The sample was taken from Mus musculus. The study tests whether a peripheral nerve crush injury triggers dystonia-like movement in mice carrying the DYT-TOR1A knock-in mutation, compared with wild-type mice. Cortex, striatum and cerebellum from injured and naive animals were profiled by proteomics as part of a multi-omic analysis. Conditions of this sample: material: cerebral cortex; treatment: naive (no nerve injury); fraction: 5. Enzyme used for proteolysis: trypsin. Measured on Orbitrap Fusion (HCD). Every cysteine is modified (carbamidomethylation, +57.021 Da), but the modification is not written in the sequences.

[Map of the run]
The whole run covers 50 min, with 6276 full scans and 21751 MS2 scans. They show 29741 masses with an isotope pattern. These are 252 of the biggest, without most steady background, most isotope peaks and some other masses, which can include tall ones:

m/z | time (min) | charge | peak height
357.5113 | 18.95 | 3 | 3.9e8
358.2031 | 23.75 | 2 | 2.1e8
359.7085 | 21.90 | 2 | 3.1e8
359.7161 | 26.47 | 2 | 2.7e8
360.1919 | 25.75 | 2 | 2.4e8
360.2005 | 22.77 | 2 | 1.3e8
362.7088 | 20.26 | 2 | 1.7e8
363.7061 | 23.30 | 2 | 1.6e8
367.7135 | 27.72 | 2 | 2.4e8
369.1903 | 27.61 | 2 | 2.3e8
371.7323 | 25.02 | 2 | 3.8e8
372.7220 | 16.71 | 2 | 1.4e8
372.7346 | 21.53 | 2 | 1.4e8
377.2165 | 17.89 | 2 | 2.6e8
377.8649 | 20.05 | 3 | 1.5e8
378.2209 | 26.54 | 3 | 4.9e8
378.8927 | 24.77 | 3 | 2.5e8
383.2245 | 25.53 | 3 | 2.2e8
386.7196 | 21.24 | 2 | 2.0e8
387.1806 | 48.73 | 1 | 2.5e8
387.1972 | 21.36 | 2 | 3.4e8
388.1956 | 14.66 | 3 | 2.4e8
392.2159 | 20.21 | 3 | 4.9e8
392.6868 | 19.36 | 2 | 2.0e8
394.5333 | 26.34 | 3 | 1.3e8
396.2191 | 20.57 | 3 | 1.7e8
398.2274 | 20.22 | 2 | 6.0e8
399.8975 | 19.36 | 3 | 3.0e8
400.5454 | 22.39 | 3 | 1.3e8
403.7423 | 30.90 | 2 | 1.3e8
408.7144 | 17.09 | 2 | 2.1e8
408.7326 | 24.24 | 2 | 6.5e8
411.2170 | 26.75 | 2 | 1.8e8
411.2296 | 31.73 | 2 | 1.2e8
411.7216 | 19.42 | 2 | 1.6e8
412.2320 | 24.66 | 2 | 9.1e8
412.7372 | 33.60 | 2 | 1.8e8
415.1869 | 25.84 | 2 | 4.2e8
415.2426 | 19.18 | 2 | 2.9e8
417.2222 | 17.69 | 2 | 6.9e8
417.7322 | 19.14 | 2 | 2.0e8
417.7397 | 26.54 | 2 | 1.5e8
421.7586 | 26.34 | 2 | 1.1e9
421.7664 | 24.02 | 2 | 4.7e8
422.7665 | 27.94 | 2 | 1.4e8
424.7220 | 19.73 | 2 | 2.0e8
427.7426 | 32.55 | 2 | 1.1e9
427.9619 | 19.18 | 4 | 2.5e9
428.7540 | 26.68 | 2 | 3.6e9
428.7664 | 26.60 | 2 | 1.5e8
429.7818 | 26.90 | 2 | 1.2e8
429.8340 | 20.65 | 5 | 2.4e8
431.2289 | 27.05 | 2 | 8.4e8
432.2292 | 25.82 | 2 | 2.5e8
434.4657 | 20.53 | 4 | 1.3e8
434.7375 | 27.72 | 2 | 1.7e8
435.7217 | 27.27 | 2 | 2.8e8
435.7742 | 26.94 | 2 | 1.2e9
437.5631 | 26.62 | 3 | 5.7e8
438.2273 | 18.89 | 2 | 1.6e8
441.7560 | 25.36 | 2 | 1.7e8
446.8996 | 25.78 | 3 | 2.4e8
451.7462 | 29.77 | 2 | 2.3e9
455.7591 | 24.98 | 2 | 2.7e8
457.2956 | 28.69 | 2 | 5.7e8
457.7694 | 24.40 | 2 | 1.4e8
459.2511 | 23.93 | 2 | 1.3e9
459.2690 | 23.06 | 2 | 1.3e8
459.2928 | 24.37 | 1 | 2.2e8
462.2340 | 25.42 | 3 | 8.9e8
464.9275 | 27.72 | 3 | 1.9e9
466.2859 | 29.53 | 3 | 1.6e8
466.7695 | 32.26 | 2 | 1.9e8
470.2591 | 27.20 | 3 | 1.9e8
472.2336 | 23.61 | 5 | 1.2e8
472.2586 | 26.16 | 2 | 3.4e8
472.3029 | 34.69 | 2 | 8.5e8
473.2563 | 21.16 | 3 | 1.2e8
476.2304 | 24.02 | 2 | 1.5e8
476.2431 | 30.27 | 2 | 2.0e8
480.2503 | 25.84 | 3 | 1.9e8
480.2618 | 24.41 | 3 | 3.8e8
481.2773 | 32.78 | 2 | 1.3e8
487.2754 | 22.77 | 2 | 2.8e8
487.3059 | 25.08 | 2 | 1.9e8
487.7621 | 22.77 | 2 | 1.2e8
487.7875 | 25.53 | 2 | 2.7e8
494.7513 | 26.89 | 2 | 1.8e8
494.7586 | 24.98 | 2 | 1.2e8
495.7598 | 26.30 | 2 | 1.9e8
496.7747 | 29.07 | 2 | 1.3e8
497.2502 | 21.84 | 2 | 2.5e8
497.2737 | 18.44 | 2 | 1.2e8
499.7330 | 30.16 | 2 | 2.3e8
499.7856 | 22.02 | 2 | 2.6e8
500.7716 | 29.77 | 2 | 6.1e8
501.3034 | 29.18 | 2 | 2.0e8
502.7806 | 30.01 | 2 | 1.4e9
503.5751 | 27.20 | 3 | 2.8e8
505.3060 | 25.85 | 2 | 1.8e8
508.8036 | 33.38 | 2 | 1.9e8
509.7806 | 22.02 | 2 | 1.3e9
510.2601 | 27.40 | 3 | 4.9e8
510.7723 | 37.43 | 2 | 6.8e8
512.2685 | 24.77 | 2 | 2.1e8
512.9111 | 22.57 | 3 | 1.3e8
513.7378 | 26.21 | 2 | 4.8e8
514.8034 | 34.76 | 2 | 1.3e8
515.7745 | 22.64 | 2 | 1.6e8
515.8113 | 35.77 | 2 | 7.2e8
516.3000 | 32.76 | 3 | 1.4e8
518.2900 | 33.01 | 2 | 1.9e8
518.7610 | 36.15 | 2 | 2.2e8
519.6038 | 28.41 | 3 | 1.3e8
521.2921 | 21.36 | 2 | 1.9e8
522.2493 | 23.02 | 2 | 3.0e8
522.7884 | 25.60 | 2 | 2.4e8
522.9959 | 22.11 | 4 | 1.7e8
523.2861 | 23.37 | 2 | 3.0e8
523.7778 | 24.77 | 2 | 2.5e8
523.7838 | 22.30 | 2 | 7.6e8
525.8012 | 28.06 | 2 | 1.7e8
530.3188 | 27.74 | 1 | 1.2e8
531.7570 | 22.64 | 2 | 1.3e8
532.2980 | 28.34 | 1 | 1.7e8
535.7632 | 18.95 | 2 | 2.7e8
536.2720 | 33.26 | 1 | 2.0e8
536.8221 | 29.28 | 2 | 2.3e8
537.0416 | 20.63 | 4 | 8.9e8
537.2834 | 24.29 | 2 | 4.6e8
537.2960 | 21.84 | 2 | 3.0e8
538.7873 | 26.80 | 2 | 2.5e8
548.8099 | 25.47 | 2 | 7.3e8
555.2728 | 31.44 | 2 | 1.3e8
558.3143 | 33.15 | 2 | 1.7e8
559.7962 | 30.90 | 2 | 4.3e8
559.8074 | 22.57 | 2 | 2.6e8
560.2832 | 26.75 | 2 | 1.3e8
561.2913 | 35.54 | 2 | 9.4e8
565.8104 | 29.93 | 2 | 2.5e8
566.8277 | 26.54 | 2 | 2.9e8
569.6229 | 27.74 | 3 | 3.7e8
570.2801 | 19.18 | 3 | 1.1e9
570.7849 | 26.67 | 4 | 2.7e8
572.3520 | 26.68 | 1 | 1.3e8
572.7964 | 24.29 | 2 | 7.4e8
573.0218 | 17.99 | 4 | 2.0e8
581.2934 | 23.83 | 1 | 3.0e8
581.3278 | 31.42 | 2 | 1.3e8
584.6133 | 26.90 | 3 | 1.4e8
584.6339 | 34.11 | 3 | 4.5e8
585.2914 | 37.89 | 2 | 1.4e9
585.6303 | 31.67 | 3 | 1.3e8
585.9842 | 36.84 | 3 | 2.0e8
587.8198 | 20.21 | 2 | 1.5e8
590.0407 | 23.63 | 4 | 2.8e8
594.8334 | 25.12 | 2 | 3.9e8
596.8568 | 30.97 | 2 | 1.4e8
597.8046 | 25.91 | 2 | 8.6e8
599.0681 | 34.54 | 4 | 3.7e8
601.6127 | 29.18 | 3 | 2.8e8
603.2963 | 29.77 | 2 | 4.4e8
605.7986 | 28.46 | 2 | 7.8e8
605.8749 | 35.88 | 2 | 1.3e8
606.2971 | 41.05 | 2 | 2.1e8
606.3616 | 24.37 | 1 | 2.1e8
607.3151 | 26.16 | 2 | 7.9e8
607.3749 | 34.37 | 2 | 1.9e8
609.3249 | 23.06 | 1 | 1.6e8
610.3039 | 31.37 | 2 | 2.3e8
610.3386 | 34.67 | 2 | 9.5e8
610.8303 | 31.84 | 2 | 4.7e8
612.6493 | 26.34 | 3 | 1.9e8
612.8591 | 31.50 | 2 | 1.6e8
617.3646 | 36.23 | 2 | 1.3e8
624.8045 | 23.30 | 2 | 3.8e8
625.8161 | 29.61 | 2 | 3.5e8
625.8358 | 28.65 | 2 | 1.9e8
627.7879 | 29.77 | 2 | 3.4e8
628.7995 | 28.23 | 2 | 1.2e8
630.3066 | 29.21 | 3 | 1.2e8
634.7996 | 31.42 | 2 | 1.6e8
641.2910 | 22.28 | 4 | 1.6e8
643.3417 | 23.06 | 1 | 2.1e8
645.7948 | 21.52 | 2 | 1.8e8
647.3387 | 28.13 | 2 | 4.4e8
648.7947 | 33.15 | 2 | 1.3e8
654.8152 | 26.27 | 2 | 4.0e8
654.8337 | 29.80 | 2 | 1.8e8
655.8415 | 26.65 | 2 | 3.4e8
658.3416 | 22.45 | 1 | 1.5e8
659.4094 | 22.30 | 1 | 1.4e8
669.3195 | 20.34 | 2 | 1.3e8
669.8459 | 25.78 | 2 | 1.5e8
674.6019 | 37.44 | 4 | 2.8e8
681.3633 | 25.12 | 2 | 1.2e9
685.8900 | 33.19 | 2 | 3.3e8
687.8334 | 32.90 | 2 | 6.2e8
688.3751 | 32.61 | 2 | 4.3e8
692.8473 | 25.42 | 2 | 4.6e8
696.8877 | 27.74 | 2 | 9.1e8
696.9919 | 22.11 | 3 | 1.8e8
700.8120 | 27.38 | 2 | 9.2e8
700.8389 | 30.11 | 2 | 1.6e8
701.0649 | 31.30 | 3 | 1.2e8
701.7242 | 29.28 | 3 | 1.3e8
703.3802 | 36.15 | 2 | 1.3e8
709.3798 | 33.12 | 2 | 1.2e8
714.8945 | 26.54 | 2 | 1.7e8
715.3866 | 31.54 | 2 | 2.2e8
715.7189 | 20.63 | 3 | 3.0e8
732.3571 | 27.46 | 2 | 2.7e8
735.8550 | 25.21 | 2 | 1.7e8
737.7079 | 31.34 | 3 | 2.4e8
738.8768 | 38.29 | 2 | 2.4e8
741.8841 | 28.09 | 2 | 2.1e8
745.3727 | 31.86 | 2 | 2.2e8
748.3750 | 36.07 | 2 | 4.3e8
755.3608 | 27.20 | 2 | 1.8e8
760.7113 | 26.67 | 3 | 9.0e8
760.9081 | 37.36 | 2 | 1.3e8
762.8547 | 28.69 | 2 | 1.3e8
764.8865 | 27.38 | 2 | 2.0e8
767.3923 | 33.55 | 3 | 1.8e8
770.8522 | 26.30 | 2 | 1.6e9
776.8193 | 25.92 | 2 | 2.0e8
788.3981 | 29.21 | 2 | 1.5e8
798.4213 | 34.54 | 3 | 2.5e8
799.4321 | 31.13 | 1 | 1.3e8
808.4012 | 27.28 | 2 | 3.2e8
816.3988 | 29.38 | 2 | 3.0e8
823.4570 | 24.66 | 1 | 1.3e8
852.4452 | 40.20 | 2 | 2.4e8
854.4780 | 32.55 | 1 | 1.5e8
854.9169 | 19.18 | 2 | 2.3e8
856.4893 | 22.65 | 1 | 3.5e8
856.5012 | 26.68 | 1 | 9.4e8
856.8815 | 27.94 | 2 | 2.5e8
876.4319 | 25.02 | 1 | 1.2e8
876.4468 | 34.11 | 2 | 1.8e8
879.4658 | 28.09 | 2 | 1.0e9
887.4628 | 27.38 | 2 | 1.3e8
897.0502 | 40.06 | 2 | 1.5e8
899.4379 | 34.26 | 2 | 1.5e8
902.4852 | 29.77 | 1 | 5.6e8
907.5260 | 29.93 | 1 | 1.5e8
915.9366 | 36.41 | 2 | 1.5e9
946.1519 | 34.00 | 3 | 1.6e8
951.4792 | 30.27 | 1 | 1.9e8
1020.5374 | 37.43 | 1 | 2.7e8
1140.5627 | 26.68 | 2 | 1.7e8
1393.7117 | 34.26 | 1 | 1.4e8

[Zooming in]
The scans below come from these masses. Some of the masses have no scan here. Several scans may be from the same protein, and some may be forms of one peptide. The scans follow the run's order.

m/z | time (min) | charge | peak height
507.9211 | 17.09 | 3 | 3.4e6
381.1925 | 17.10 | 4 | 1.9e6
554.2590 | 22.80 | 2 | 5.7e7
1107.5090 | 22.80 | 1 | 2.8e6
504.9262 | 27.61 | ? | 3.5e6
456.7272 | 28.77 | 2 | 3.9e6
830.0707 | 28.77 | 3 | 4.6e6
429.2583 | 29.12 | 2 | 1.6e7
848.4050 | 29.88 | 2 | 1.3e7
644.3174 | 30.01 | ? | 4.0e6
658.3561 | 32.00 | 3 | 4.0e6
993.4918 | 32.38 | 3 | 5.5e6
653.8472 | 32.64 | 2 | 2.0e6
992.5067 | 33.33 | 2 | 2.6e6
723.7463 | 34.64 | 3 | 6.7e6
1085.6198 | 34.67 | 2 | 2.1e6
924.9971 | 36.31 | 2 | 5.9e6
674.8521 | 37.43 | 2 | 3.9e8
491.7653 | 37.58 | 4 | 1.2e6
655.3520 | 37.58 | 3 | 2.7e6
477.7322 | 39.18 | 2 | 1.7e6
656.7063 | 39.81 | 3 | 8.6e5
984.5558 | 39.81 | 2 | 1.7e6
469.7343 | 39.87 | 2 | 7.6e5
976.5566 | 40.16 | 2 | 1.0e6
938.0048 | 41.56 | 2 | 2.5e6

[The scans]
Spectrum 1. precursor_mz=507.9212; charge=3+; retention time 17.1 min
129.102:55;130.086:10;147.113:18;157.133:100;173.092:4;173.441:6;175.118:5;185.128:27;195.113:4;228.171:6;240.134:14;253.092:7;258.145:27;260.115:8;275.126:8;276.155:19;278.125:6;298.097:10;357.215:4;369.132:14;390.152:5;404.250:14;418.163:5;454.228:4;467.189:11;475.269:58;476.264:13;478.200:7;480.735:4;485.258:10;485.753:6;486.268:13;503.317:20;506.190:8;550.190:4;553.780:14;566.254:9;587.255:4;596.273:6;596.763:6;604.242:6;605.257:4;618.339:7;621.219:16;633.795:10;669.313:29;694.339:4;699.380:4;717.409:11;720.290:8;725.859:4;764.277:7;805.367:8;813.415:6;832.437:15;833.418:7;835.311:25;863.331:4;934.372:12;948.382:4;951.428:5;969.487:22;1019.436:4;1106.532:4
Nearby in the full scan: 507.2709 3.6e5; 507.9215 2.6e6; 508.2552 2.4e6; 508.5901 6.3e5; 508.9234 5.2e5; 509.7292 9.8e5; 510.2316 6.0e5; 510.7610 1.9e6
ID: ALACHHDVDVKEK (99%)
Source protein: Armadillo repeat-containing protein 10 (Armc10, Q9D0L7)
Annotated peaks:
129.10	y1-H2O
130.09	y1-NH3
147.11	y1
157.13	a2
185.13	b2
228.17	a3
253.09	int(HD)
258.15	y2-H2O
275.13	int(HH)
276.16	y2
298.10	int(CH)
357.22	int(VKE)
369.13	int(ACH)
390.15	int(HHD)
404.25	y3
467.19	int(HDVD)
485.26	y8++
503.32	y4
506.19	int(ACHH)
553.78	y9++
618.34	y5
633.80	y10++
669.31	y11++
717.41	y6
725.86	y12++
832.44	y7
969.49	y8
1019.44	b9

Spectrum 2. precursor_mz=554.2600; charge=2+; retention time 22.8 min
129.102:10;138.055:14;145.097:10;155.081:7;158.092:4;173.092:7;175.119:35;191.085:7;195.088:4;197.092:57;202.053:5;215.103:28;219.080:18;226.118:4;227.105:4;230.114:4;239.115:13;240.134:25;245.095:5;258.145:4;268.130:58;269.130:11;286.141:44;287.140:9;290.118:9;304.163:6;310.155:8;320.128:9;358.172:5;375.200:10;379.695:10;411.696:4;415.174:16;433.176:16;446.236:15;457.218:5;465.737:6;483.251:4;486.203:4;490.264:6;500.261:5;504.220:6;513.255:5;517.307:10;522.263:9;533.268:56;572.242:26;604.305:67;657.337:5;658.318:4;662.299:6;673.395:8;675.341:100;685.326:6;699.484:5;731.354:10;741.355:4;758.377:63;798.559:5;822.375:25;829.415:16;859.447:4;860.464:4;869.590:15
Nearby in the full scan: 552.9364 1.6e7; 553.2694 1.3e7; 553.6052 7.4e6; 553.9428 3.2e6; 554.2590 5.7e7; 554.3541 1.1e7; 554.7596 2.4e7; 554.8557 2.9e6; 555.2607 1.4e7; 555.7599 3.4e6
ID: (ac)-ATAM(ox)AASAAER (99%)
Source protein: Protein rogdi homolog (Rogdi, Q3TDK6)
Annotated peaks:
145.10	int(TA-CO)
155.08	int(TA-H2O)
158.09	y1-NH3
173.09	int(TA)
175.12	y1
191.09	int(AM(ox)-CO)
197.09	b2-H2O
215.10	b2
219.08	int(AM(ox))
230.11	int(AAS)
258.15	a3
268.13	b3-H2O
286.14	b3
287.14	y2-NH3
290.12	int(AM(ox)A)
304.16	y2
320.13	int(TAM(ox))
358.17	y3-NH3
375.20	y3
379.70	y8-CH4SO++
411.70	y8++
433.18	b4
446.24	y4
486.20	b5-H2O
504.22	b5
522.26	p-CH4SO++
533.27	y5
604.31	y6
657.34	y7-H2O
658.32	y7-NH3
675.34	y7
758.38	y8-CH4SO
822.38	y8
829.42	y9-CH4SO

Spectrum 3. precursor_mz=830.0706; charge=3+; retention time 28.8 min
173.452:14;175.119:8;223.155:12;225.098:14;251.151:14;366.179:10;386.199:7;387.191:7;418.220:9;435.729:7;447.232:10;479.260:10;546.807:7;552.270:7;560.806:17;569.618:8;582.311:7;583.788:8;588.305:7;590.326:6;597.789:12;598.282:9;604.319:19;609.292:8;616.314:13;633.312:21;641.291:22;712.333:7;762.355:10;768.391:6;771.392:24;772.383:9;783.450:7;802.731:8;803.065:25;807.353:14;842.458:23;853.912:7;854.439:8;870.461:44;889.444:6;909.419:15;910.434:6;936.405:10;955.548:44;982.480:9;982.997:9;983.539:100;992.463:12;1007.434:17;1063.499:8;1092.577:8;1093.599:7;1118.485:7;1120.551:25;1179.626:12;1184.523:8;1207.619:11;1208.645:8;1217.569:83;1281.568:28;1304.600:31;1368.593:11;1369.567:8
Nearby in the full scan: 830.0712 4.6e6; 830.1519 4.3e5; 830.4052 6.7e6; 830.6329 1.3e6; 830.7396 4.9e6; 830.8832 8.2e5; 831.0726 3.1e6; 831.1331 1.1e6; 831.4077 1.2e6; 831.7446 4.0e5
ID: NFRPAGGAVLHSPGAM(ox)FEWGSQR (99%)
Source protein: Protein rogdi homolog (Rogdi, Q3TDK6)
Annotated peaks:
175.12	y1
386.20	b8++
418.22	b3
435.73	b9++
447.23	y4
560.81	b11++
604.32	b12++
609.29	y11-CH4SO++
633.31	y5
641.29	y11++
762.36	y6
771.39	b8
842.46	a9
870.46	b9
909.42	y7
955.55	a10
983.54	b10
992.46	y8-CH4SO
1063.50	y9-CH4SO
1184.52	y10
1207.62	b12
1217.57	y11-CH4SO
1281.57	y11
1304.60	y12-CH4SO
1368.59	y12

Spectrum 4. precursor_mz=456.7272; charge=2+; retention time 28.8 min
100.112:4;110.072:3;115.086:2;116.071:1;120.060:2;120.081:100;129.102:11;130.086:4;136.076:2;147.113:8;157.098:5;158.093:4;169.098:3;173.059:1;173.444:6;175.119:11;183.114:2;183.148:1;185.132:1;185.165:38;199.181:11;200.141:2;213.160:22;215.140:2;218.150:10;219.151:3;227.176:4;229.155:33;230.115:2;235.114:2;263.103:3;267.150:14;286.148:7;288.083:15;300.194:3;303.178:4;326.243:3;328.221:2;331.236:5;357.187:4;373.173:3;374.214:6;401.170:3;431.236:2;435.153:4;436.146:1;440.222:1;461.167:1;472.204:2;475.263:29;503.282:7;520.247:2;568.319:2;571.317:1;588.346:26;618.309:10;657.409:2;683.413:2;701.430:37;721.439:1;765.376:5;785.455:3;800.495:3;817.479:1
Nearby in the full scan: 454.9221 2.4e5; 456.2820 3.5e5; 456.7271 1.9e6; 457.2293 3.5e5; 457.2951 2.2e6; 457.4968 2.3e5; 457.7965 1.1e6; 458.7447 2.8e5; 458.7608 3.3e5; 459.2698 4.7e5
ID: FFDGDLAK (99%)
Source protein: Glucosamine-6-phosphate deaminase 1 (Gnpda1, O88958)
Annotated peaks:
120.08	immonium F
129.10	y1-H2O
130.09	y1-NH3
147.11	y1
200.14	y2-H2O
218.15	y2
267.15	a2
288.08	int(DGD)
331.24	y3
401.17	int(DGDL)
435.15	int(FDGD)
503.28	y5
618.31	y6
765.38	y7
Probable second peptide in the scan: LVIITAGAR [z=2] - y1 175.12, b2 213.16, y3 303.18, b3 326.24, y4 374.21, y5 475.26, y6 588.35, y7 701.43, y8 800.50

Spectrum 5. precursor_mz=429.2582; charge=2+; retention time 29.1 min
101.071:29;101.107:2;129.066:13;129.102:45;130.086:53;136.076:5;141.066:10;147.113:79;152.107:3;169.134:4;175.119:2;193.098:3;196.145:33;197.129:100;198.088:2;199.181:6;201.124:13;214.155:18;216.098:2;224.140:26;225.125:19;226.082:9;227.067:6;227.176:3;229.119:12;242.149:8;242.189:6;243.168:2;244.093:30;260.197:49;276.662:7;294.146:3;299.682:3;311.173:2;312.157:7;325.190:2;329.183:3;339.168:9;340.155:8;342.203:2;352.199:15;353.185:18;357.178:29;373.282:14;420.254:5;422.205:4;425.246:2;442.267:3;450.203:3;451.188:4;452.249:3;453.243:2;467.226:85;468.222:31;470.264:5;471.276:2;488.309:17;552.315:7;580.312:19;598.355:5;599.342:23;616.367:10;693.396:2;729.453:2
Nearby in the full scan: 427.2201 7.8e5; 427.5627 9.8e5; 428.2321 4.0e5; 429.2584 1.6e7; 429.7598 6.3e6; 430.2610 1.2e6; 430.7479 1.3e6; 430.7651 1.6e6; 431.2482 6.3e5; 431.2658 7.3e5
ID: QLQDILK (99%)
Source protein: Protein rogdi homolog (Rogdi, Q3TDK6)
Annotated peaks:
101.07	a1
101.11	immonium K
129.10	y1-H2O
130.09	y1-NH3
147.11	y1
199.18	int(IL-CO)
201.12	int(DI-CO)
214.16	a2
216.10	int(QD-CO)
224.14	b2-H2O
225.13	b2-NH3
227.18	int(IL)
229.12	int(DI)
242.15	b2
242.19	y2-H2O
243.17	y2-NH3
244.09	int(QD)
260.20	y2
299.68	y5-H2O++
342.20	int(DIL)
352.20	b3-H2O
353.19	b3-NH3
357.18	int(LQD)
373.28	y3
420.25	p-H2O++
467.23	b4-H2O
470.26	int(LQDI)
488.31	y4
580.31	b5-H2O
598.36	y5-H2O
599.34	y5-NH3
616.37	y5
693.40	b6-H2O
729.45	y6

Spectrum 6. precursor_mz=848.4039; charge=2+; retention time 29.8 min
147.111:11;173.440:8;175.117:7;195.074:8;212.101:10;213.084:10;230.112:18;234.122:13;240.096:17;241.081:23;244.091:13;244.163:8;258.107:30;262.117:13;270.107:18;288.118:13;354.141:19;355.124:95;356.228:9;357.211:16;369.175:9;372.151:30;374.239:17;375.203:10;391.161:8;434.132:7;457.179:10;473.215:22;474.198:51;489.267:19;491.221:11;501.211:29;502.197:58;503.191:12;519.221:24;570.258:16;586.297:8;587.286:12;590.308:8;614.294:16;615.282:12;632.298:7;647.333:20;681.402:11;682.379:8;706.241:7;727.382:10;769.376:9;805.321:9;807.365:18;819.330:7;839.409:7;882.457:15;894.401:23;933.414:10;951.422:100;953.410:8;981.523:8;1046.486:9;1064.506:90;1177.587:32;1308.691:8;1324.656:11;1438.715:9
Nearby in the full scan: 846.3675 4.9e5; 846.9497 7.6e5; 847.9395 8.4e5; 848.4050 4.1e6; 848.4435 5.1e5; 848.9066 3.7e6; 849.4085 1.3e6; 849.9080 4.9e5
ID: QENFILGSCGTDQVK (99%)
Source protein: Protein rogdi homolog (Rogdi, Q3TDK6)
Annotated peaks:
147.11	y1
230.11	a2
234.12	int(NF-CO)
240.10	b2-H2O
241.08	b2-NH3
244.09	int(EN)
258.11	b2
262.12	int(NF)
354.14	b3-H2O
355.12	b3-NH3
356.23	y3-H2O
357.21	y3-NH3
372.15	b3
374.24	y3
375.20	int(NFI)
391.16	int(ENF)
434.13	int(CGTD)
489.27	y4
491.22	a4
501.21	b4-H2O
502.20	b4-NH3
519.22	b4
590.31	y5
614.29	b5-H2O
615.28	b5-NH3
632.30	b5
647.33	y6
727.38	b6-H2O
807.37	y7
839.41	p-H2O++
894.40	y8
933.41	y9-H2O
951.42	y9
1046.49	y10-H2O
1064.51	y10
1177.59	y11
1324.66	y12
1438.72	y13

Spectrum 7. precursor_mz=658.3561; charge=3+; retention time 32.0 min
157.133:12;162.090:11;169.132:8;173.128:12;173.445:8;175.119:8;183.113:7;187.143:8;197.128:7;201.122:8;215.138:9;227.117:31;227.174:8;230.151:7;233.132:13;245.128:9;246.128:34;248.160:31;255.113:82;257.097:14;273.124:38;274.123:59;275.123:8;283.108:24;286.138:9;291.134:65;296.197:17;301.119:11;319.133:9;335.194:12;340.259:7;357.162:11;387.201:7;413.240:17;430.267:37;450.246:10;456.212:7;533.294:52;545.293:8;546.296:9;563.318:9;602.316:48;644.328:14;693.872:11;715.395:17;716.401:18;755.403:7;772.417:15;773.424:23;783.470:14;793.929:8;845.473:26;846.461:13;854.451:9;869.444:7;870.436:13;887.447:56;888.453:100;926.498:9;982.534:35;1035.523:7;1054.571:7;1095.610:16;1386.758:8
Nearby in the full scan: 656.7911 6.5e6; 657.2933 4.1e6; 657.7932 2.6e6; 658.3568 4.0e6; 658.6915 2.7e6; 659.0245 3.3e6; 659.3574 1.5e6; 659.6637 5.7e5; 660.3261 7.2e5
ID: LCLTVYQLHALQPTSTK (99%)
Source protein: Protein rogdi homolog (Rogdi, Q3TDK6)
Annotated peaks:
230.15	y2-H2O
246.13	a2
248.16	y2
274.12	b2
286.14	int(PTS)
335.19	y3
387.20	b3
450.25	int(QLHA)
533.29	y5
644.33	y6-NH3
693.87	y12++
793.93	y14++
845.47	y8
854.45	b15-H2O++
982.53	y9
1095.61	y10
1386.76	y12

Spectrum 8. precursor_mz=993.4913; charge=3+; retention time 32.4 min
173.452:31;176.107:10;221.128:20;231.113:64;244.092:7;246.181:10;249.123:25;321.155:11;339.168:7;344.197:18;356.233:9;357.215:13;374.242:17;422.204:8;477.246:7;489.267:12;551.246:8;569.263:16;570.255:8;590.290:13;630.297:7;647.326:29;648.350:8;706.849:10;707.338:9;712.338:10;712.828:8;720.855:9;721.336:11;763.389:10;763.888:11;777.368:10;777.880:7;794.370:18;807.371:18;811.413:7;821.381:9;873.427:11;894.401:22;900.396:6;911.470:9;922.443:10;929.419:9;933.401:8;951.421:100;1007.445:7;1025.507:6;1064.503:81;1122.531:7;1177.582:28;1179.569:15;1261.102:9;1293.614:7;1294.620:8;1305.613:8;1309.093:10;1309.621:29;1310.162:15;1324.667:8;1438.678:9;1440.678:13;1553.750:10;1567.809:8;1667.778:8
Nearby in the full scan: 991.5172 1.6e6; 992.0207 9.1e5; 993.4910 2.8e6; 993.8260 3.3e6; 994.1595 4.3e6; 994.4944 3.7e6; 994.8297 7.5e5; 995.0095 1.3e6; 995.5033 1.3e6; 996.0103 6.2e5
Against scan 6, the neutral mass is about 1282.66 Da heavier. Recurring here: scan 6's y4, y6, y7, y8, y9, y10, y11 and y12.
ID: FTLPGPSTEGPAKQENFILGSCGTDQVK (90%)
Source protein: Protein rogdi homolog (Rogdi, Q3TDK6)
Annotated peaks:
221.13	a2
231.11	b2-H2O
244.09	int(EN)
246.18	y2
249.12	b2
339.17	int(PGPS)
344.20	b3-H2O
357.22	y3-NH3
374.24	y3
489.27	y4
630.30	y6-NH3
647.33	y6
807.37	y7
894.40	y8
933.40	y9-H2O
951.42	y9
1064.50	y10
1177.58	y11
1294.62	b25-NH3++
1324.67	y12
1438.68	y13

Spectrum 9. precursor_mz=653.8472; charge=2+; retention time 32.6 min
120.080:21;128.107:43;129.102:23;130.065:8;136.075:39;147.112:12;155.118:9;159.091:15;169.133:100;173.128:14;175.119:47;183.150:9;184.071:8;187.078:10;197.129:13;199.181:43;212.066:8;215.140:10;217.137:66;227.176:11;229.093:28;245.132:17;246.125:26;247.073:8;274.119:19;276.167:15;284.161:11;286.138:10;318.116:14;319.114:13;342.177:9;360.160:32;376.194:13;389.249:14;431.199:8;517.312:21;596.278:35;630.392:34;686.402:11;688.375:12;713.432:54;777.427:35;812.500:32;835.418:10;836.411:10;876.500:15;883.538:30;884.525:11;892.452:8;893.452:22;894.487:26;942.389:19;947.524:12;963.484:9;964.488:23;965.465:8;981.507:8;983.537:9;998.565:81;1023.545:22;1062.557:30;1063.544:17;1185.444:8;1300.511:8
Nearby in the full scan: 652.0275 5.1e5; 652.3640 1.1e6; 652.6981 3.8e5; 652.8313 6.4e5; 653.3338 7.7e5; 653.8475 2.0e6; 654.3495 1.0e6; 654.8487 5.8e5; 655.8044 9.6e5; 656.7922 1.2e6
ID: LMDAVM(ox)LQLTR (99%)
Source protein: Protein rogdi homolog (Rogdi, Q3TDK6)
Annotated peaks:
175.12	y1
217.14	a2
245.13	b2
276.17	y2
286.14	int(DAV)
360.16	b3
389.25	y3
431.20	b4
517.31	y4
630.39	y5
713.43	y6-CH4SO
777.43	y6
812.50	y7-CH4SO
876.50	y7
883.54	y8-CH4SO
947.52	y8
998.57	y9-CH4SO
1062.56	y9

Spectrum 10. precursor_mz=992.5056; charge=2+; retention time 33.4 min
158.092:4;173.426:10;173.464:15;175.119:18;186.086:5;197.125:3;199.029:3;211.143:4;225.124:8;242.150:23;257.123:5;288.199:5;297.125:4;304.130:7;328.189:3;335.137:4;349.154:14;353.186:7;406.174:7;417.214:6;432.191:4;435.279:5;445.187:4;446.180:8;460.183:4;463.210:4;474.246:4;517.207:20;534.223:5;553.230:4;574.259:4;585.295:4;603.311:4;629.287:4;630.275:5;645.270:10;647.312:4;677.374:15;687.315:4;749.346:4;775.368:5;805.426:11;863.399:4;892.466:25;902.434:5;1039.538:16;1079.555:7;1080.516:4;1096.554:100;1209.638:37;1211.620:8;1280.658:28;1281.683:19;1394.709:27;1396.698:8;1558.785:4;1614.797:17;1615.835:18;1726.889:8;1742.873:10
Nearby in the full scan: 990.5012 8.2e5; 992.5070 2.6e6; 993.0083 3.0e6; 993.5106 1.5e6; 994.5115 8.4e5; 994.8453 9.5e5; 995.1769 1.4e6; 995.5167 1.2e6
ID: LQQGYNAIGFSQGGQFLR (99%)
Source protein: Palmitoyl-protein thioesterase 1 (Ppt1, O88531)
Annotated peaks:
158.09	y1-NH3
175.12	y1
186.09	int(QG)
225.12	b2-NH3
242.15	b2
257.12	int(QQ)
288.20	y2
335.14	int(GYN)
353.19	b3-NH3
406.17	int(GYNA)
435.28	y3
677.37	y6
687.32	b6-NH3
775.37	b7
805.43	y7
892.47	y8
1039.54	y9
1096.55	y10
1209.64	y11
1280.66	y12
1394.71	y13
1614.80	y15
1742.87	y16

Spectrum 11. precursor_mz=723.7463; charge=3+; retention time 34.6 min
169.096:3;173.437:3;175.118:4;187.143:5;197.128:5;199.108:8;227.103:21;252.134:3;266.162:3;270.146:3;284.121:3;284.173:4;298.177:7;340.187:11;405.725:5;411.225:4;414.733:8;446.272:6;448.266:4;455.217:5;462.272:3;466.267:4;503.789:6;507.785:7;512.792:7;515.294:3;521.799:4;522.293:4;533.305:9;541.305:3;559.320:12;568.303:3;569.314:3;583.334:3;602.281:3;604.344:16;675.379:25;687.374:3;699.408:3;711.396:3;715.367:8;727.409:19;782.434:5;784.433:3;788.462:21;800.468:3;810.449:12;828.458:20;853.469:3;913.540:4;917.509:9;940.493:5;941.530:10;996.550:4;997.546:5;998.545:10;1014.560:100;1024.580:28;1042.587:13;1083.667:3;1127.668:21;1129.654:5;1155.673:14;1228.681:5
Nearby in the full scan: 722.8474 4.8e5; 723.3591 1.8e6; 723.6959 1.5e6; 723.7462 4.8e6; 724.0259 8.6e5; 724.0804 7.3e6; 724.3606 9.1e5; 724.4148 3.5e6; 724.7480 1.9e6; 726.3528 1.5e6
ID: SRLTTPATLTLPEIAASGLTR (99%)
Source protein: Protein rogdi homolog (Rogdi, Q3TDK6)
Annotated peaks:
169.10	int(PA)
175.12	y1
199.11	int(TP)
227.10	int(PE)
252.13	int(TPA-H2O)
270.15	int(TPA)
340.19	int(LPE)
405.73	b8-H2O++
411.23	int(PEIA)
414.73	b8++
446.27	y4
462.27	b9-H2O++
507.79	y10++
512.79	b10-H2O++
515.29	y5-H2O
521.80	b10++
533.31	y5
541.31	b5-H2O
559.32	b5
604.34	y6
675.38	y7
727.41	b7
788.46	y8
800.47	a8
810.45	b8-H2O
828.46	b8
853.47	b17-H2O++
917.51	y9
996.55	y10-H2O
997.55	y10-H2O isotope
1014.56	y10
1024.58	b10-H2O
1042.59	b10
1155.67	b11
1228.68	y12

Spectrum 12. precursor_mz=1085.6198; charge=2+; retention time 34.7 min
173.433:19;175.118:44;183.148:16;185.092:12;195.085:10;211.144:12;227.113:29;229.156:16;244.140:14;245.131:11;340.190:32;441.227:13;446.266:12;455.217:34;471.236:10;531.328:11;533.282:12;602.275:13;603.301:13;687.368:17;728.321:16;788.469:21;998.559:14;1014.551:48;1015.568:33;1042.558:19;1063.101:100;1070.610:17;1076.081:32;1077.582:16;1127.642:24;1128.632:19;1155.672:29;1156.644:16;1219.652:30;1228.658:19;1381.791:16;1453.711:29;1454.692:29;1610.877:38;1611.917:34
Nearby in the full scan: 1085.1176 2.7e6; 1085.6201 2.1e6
ID: SRLTTPATLTLPEIAASGLTR selected as M+1 (90%)
Source protein: Protein rogdi homolog (Rogdi, Q3TDK6)
Annotated peaks:
175.12	y1
227.11	b2-NH3
244.14	b2
446.27	y4
788.47	y8
1014.55	y10
1127.64	y11
1155.67	b11
1381.79	b13

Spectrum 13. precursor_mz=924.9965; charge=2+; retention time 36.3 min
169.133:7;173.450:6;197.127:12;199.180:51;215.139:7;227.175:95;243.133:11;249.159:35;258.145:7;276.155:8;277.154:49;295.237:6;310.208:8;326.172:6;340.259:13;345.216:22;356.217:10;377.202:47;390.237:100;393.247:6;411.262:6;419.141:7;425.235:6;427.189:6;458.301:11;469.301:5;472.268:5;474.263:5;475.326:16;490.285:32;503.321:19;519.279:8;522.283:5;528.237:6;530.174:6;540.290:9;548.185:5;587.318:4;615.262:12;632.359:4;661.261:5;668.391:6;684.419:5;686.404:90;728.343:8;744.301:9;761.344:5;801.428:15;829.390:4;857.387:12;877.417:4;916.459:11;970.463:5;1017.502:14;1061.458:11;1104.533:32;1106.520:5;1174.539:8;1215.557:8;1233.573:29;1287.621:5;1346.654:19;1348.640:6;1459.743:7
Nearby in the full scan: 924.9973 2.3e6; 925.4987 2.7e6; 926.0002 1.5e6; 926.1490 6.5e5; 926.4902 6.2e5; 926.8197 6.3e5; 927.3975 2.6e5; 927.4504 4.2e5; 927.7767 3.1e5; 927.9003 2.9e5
ID: LLYLLESTDDPVITEK (99%)
Source protein: Armadillo repeat-containing protein 10 (Armc10, Q9D0L7)
Annotated peaks:
169.13	int(PV-CO)
197.13	int(PV)
199.18	a2
215.14	int(IT)
227.18	b2
243.13	int(LE)
249.16	int(LY-CO)
258.15	y2-H2O
276.16	y2
277.15	int(LY)
310.21	int(PVI)
356.22	int(LLE)
377.20	y3
390.24	b3
419.14	int(STDD)
425.24	int(DPVI)
472.27	y4-H2O
475.33	a4
490.29	y4
503.32	b4
519.28	int(YLLE)
668.39	y6-H2O
686.40	y6
801.43	y7
916.46	y8
1017.50	y9
1104.53	y10
1215.56	y11-H2O
1233.57	y11
1346.65	y12
1459.74	y13

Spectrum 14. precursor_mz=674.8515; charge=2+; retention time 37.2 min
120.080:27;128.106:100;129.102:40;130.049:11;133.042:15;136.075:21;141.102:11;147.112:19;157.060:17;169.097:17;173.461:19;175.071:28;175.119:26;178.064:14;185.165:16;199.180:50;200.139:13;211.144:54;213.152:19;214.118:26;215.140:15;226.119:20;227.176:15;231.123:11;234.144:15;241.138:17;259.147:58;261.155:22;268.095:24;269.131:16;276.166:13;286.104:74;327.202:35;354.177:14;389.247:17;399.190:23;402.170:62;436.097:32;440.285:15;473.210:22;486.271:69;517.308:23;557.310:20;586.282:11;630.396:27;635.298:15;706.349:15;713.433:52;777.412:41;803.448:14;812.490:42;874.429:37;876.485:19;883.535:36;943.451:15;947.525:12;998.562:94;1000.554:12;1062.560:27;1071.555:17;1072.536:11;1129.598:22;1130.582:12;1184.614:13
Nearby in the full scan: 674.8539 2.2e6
Relative to scan 9, this peptide measures about 42.01 Da heavier. Recurring here: that scan's y1, y2, y3, y4, y5, y7, y8 and y9. Shifted by that mass: scan 9's b3 to 402.17, b4 to 473.21.
ID: (ac)-LMDAVM(ox)LQLTR (90%)
Source protein: Protein rogdi homolog (Rogdi, Q3TDK6)
Annotated peaks:
128.11	a1
175.12	y1
259.15	a2
269.13	b2-H2O
276.17	y2
389.25	y3
402.17	b3
473.21	b4
517.31	y4
630.40	y5
713.43	y6-CH4SO
876.49	y7
883.54	y8-CH4SO
947.53	y8
998.56	y9-CH4SO
1062.56	y9
1129.60	y10-CH4SO

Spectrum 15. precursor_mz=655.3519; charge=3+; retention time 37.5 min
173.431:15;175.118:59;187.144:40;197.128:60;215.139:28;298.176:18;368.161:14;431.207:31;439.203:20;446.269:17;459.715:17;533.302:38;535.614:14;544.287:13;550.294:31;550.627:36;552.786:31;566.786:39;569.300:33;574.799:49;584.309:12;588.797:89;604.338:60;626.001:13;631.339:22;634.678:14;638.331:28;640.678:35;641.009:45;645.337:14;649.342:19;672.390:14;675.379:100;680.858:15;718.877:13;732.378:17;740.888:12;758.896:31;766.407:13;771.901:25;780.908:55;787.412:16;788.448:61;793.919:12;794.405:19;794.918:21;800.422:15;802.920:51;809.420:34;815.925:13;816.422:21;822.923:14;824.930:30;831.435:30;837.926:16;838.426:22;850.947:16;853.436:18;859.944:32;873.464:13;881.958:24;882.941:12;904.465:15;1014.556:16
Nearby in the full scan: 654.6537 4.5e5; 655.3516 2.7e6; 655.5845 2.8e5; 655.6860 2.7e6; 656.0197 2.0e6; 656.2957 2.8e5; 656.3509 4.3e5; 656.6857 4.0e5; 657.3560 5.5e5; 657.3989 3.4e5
Against scan 11, the neutral mass is about 205.18 Da lighter. Shared peaks include scan 11's y1, y4, y5, y6, y7 and y8.
ID: LTTPATLTLPEIAASGLTR with a calcium ion in place of two protons (+37.947 Da); the site is not settled (90%)
Source protein: Protein rogdi homolog (Rogdi, Q3TDK6)
Annotated peaks:
175.12	y1
187.14	a2
197.13	b2-H2O
215.14	b2
298.18	b3-H2O
446.27	y4
533.30	y5
604.34	y6
649.34	p-H2O+++
675.38	y7
732.38	y14-NH3++
740.89	y14++
788.45	y8
815.93	y16-H2O++
816.42	y16-NH3++
824.93	y16++

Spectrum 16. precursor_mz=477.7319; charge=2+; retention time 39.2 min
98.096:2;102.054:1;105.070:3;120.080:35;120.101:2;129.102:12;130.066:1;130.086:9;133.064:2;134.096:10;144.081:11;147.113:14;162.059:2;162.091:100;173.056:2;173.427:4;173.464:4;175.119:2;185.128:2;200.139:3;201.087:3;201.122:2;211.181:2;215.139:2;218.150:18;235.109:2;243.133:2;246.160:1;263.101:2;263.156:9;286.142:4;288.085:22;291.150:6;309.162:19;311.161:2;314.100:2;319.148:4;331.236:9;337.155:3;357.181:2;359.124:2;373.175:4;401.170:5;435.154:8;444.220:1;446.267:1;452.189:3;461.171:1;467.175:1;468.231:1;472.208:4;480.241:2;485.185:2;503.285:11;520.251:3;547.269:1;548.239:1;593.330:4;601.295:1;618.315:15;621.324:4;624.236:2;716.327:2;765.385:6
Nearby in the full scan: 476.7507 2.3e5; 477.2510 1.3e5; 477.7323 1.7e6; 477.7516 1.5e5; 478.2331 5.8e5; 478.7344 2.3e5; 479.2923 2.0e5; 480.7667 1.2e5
Relative to scan 4, this peptide measures about 42.01 Da heavier. Recurring here: scan 4's y1, y2, y3, y5, y6 and y7.
ID: (ac)-FFDGDLAK (85%)
Source protein: Glucosamine-6-phosphate deaminase 1 (Gnpda1, O88958)
Annotated peaks:
120.08	immonium F
129.10	y1-H2O
130.09	y1-NH3
147.11	y1
162.09	a1
173.06	int(DG)
185.13	int(LA)
200.14	y2-H2O
201.12	y2-NH3
218.15	y2
286.14	int(GDL)
288.09	int(DGD)
309.16	a2
319.15	b2-H2O
331.24	y3
337.16	b2
357.18	int(GDLA)
401.17	int(DGDL)
435.15	int(FDGD)
446.27	y4
452.19	b3
503.29	y5
601.30	y6-NH3
618.32	y6
624.24	b5
765.39	y7

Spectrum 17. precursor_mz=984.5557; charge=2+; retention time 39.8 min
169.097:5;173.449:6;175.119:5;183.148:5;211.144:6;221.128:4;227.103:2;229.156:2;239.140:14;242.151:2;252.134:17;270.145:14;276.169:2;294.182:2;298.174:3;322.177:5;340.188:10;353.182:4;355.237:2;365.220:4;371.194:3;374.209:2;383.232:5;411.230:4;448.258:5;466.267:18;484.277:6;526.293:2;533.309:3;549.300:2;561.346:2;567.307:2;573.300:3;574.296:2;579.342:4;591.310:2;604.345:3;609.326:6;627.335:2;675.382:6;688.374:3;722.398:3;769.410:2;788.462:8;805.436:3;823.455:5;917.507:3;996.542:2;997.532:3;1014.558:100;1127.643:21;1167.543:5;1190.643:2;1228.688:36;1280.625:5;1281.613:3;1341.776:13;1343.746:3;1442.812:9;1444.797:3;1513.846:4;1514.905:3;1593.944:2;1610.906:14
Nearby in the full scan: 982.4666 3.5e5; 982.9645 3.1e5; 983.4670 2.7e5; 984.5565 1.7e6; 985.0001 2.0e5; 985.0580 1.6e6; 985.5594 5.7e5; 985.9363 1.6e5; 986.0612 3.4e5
Relative to scan 15, the neutral mass is about 4.06 Da heavier. Shared peaks include that scan's y1, y5, y6, y7 and y8.
ID: (ac)-LTTPATLTLPEIAASGLTR (85%)
Source protein: Protein rogdi homolog (Rogdi, Q3TDK6)
Annotated peaks:
169.10	int(PA)
175.12	y1
183.15	int(LP-CO)
211.14	int(LP)
227.10	int(PE)
229.16	a2
239.14	b2-H2O
252.13	int(TPA-H2O)
270.15	int(TPA)
276.17	y2
340.19	b3-H2O
371.19	int(TTPA)
383.23	int(PATL)
484.28	int(PATLT)
526.29	b5
533.31	y5
604.35	y6
609.33	b6-H2O
627.34	b6
675.38	y7
722.40	b7-H2O
788.46	y8
823.46	b8-H2O
917.51	y9
996.54	y10-H2O
997.53	y10-NH3
1014.56	y10
1127.64	y11
1228.69	y12
1341.78	y13
1442.81	y14
1513.85	y15
1610.91	y16

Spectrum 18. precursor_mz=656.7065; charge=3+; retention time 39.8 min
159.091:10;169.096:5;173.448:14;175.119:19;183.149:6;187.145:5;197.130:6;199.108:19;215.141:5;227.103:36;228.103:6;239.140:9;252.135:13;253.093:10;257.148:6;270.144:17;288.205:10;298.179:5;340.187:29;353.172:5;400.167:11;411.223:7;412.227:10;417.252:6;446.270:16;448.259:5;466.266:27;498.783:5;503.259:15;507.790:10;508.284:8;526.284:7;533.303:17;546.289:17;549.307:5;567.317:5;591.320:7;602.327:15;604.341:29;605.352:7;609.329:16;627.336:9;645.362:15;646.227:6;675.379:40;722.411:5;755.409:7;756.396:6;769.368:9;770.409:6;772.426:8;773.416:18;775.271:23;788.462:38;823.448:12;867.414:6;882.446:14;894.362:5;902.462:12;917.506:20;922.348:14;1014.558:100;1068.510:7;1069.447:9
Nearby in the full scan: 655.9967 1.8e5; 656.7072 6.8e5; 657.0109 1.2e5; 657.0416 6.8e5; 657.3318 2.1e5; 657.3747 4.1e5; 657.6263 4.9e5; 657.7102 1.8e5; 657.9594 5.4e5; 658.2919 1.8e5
The same neutral mass as scan 17, in a different charge state and at about the same time. Shared peaks include that scan's b6, y1, y5, y6, y7, y8, y9 and y10.
ID: (ac)-LTTPATLTLPEIAASGLTR (80%)
Source protein: Protein rogdi homolog (Rogdi, Q3TDK6), if the peptide is right
Annotated peaks:
169.10	int(PA)
175.12	y1
187.15	int(TL-CO)
197.13	int(TL-H2O)
199.11	int(TP)
215.14	int(TL)
227.10	int(PE)
239.14	b2-H2O
252.14	int(TPA-H2O)
257.15	b2
270.14	int(TPA)
340.19	b3-H2O
411.22	int(PEIA)
446.27	y4
498.78	y10-H2O++
526.28	b5
533.30	y5
604.34	y6
609.33	b6-H2O
627.34	b6
675.38	y7
722.41	b7-H2O
788.46	y8
823.45	b8-H2O
917.51	y9
1014.56	y10

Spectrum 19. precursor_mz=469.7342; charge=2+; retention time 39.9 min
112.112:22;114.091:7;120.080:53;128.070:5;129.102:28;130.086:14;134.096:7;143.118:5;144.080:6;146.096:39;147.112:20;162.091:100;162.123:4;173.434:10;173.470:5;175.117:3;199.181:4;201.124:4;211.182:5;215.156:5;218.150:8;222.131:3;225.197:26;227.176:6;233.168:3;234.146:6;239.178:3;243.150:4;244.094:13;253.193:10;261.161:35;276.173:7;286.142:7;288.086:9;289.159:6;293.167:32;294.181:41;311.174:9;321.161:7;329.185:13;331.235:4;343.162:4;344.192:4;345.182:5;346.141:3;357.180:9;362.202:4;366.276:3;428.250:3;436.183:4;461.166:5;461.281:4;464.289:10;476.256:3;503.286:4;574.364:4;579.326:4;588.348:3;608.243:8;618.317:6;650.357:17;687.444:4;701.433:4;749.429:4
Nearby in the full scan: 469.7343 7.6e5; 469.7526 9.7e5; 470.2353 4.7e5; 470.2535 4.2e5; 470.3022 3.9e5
Relative to scan 4, this peptide measures about 26.01 Da heavier. Recurring here: scan 4's y1, y2, y3, y5 and y6.
ID: (+26)-FFDGDLAK (60%)
Source protein: Glucosamine-6-phosphate deaminase 1 (Gnpda1, O88958), if the peptide is right
Annotated peaks:
120.08	immonium F
129.10	y1-H2O
130.09	y1-NH3
146.10	a1
147.11	y1
201.12	y2-NH3
218.15	y2
286.14	int(GDL)
288.09	int(DGD)
293.17	a2
321.16	b2
331.24	y3
357.18	int(GDLA)
428.25	y4-H2O
436.18	b3
503.29	y5
608.24	b5
618.32	y6

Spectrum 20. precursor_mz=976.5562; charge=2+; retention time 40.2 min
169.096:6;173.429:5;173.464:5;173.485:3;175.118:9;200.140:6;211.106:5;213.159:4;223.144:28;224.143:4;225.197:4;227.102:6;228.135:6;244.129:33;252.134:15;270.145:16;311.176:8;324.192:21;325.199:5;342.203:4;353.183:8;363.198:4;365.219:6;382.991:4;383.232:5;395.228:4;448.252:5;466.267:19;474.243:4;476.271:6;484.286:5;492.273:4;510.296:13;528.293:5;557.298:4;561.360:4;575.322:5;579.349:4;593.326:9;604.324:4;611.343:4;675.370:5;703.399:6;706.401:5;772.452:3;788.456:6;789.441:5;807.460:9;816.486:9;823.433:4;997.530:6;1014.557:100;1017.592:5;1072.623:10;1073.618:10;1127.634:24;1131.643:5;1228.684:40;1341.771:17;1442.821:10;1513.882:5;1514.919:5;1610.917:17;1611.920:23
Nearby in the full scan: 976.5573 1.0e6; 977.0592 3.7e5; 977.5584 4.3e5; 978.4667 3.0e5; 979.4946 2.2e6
Relative to scan 15, the neutral mass is about 11.94 Da lighter. Shared peaks include that scan's y1, y7 and y8.
ID: (+26)-LTTPATLTLPEIAASGLTR (85%)
Source protein: Protein rogdi homolog (Rogdi, Q3TDK6)
Annotated peaks:
169.10	int(PA)
175.12	y1
213.16	a2
223.14	b2-H2O
227.10	int(PE)
252.13	int(TPA-H2O)
270.15	int(TPA)
324.19	b3-H2O
342.20	b3
383.23	int(PATL)
492.27	b5-H2O
510.30	b5
593.33	b6-H2O
611.34	b6
675.37	y7
706.40	b7-H2O
788.46	y8
807.46	b8-H2O
997.53	y10-NH3
1014.56	y10
1017.59	b10-H2O
1127.63	y11
1228.68	y12
1341.77	y13
1442.82	y14
1513.88	y15
1610.92	y16
1611.92	y16 isotope

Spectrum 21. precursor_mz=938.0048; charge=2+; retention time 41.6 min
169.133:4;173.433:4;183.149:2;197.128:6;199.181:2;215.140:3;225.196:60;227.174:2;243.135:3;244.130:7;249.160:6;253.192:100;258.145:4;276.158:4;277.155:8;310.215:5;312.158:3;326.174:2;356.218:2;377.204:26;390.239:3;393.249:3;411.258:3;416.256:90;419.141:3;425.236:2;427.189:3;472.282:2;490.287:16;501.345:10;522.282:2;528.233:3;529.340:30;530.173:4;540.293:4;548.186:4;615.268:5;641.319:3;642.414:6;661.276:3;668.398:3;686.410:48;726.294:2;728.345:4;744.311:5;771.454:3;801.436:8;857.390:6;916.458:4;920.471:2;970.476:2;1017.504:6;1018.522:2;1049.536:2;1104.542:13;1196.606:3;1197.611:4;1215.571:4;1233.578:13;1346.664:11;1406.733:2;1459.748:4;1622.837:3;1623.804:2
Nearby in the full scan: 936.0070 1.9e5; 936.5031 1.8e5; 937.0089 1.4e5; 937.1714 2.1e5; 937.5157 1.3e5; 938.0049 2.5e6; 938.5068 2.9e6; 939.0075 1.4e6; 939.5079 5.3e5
Against scan 13, this peptide measures about 26.02 Da heavier. Recurring here: scan 13's y6, y7, y8, y9, y10, y11, y12 and y13. Shifted by that mass: that scan's b2 to 253.19, b3 to 416.26, b4 to 529.34.
ID: (+26)-LLYLLESTDDPVITEK (90%)
Source protein: Armadillo repeat-containing protein 10 (Armc10, Q9D0L7)
Annotated peaks:
169.13	int(PV-CO)
197.13	int(PV)
199.18	int(LL-CO)
215.14	int(IT)
225.20	a2
227.17	int(LL)
243.14	int(LE)
249.16	int(LY-CO)
253.19	b2
258.15	y2-H2O
276.16	y2
277.16	int(LY)
310.22	int(PVI)
312.16	int(DPV)
356.22	int(LLE)
377.20	y3
390.24	int(LYL)
411.26	int(PVIT)
416.26	b3
419.14	int(STDD)
425.24	int(DPVI)
472.28	y4-H2O
490.29	y4
501.35	a4
529.34	b4
642.41	b5
668.40	y6-H2O
686.41	y6
771.45	b6
801.44	y7
916.46	y8
1017.50	y9
1104.54	y10
1215.57	y11-H2O
1233.58	y11
1346.66	y12
1459.75	y13
1622.84	y14

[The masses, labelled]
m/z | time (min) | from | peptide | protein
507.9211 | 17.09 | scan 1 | ALACHHDVDVKEK | Armc10
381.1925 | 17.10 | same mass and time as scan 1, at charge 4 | ALACHHDVDVKEK | Armc10
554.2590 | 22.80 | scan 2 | (ac)-ATAM(ox)AASAAER | Rogdi
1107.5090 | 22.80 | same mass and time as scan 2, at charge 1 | (ac)-ATAM(ox)AASAAER | Rogdi
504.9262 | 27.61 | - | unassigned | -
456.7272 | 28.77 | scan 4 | FFDGDLAK | Gnpda1
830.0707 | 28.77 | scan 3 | NFRPAGGAVLHSPGAM(ox)FEWGSQR | Rogdi
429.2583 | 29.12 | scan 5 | QLQDILK | Rogdi
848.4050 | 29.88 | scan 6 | QENFILGSCGTDQVK | Rogdi
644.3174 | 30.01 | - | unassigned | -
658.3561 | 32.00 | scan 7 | LCLTVYQLHALQPTSTK | Rogdi
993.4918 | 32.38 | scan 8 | FTLPGPSTEGPAKQENFILGSCGTDQVK | Rogdi
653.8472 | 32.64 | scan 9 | LMDAVM(ox)LQLTR | Rogdi
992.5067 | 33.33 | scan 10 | LQQGYNAIGFSQGGQFLR | Ppt1
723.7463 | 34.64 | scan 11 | SRLTTPATLTLPEIAASGLTR | Rogdi
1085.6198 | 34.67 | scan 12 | SRLTTPATLTLPEIAASGLTR selected as M+1 | Rogdi
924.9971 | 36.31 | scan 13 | LLYLLESTDDPVITEK | Armc10
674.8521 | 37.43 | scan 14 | (ac)-LMDAVM(ox)LQLTR | Rogdi
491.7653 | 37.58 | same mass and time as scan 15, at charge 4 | LTTPATLTLPEIAASGLTR with a calcium ion in place of two protons (+37.947 Da); the site is not settled | Rogdi
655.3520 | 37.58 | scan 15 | LTTPATLTLPEIAASGLTR plus a calcium ion in place of two protons (+37.947 Da), site not determined | Rogdi
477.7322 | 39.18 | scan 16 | (ac)-FFDGDLAK | Gnpda1
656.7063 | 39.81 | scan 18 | (ac)-LTTPATLTLPEIAASGLTR (uncertain) | Rogdi, if the peptide is right
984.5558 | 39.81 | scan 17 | (ac)-LTTPATLTLPEIAASGLTR | Rogdi
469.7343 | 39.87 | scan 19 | (+26)-FFDGDLAK (uncertain) | Gnpda1, if the peptide is right
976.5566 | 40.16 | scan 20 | (+26)-LTTPATLTLPEIAASGLTR | Rogdi
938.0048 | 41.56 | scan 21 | (+26)-LLYLLESTDDPVITEK | Armc10

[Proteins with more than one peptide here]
- Scans 1, 13 and 21: 2 peptides of Armadillo repeat-containing protein 10 (Armc10, Q9D0L7). These scans cover residues 64-79 and 286-298 of its 306 residues.
- Scans 2, 3, 5, 6, 7, 8, 9, 11, 12, 14, 15, 17 and 20: 9 peptides of Protein rogdi homolog (Rogdi, Q3TDK6). These scans cover residues 2-12, 33-39, 45-72, 145-155, 158-178 and 199-238 of its 287 residues. Scan 18 may belong here too.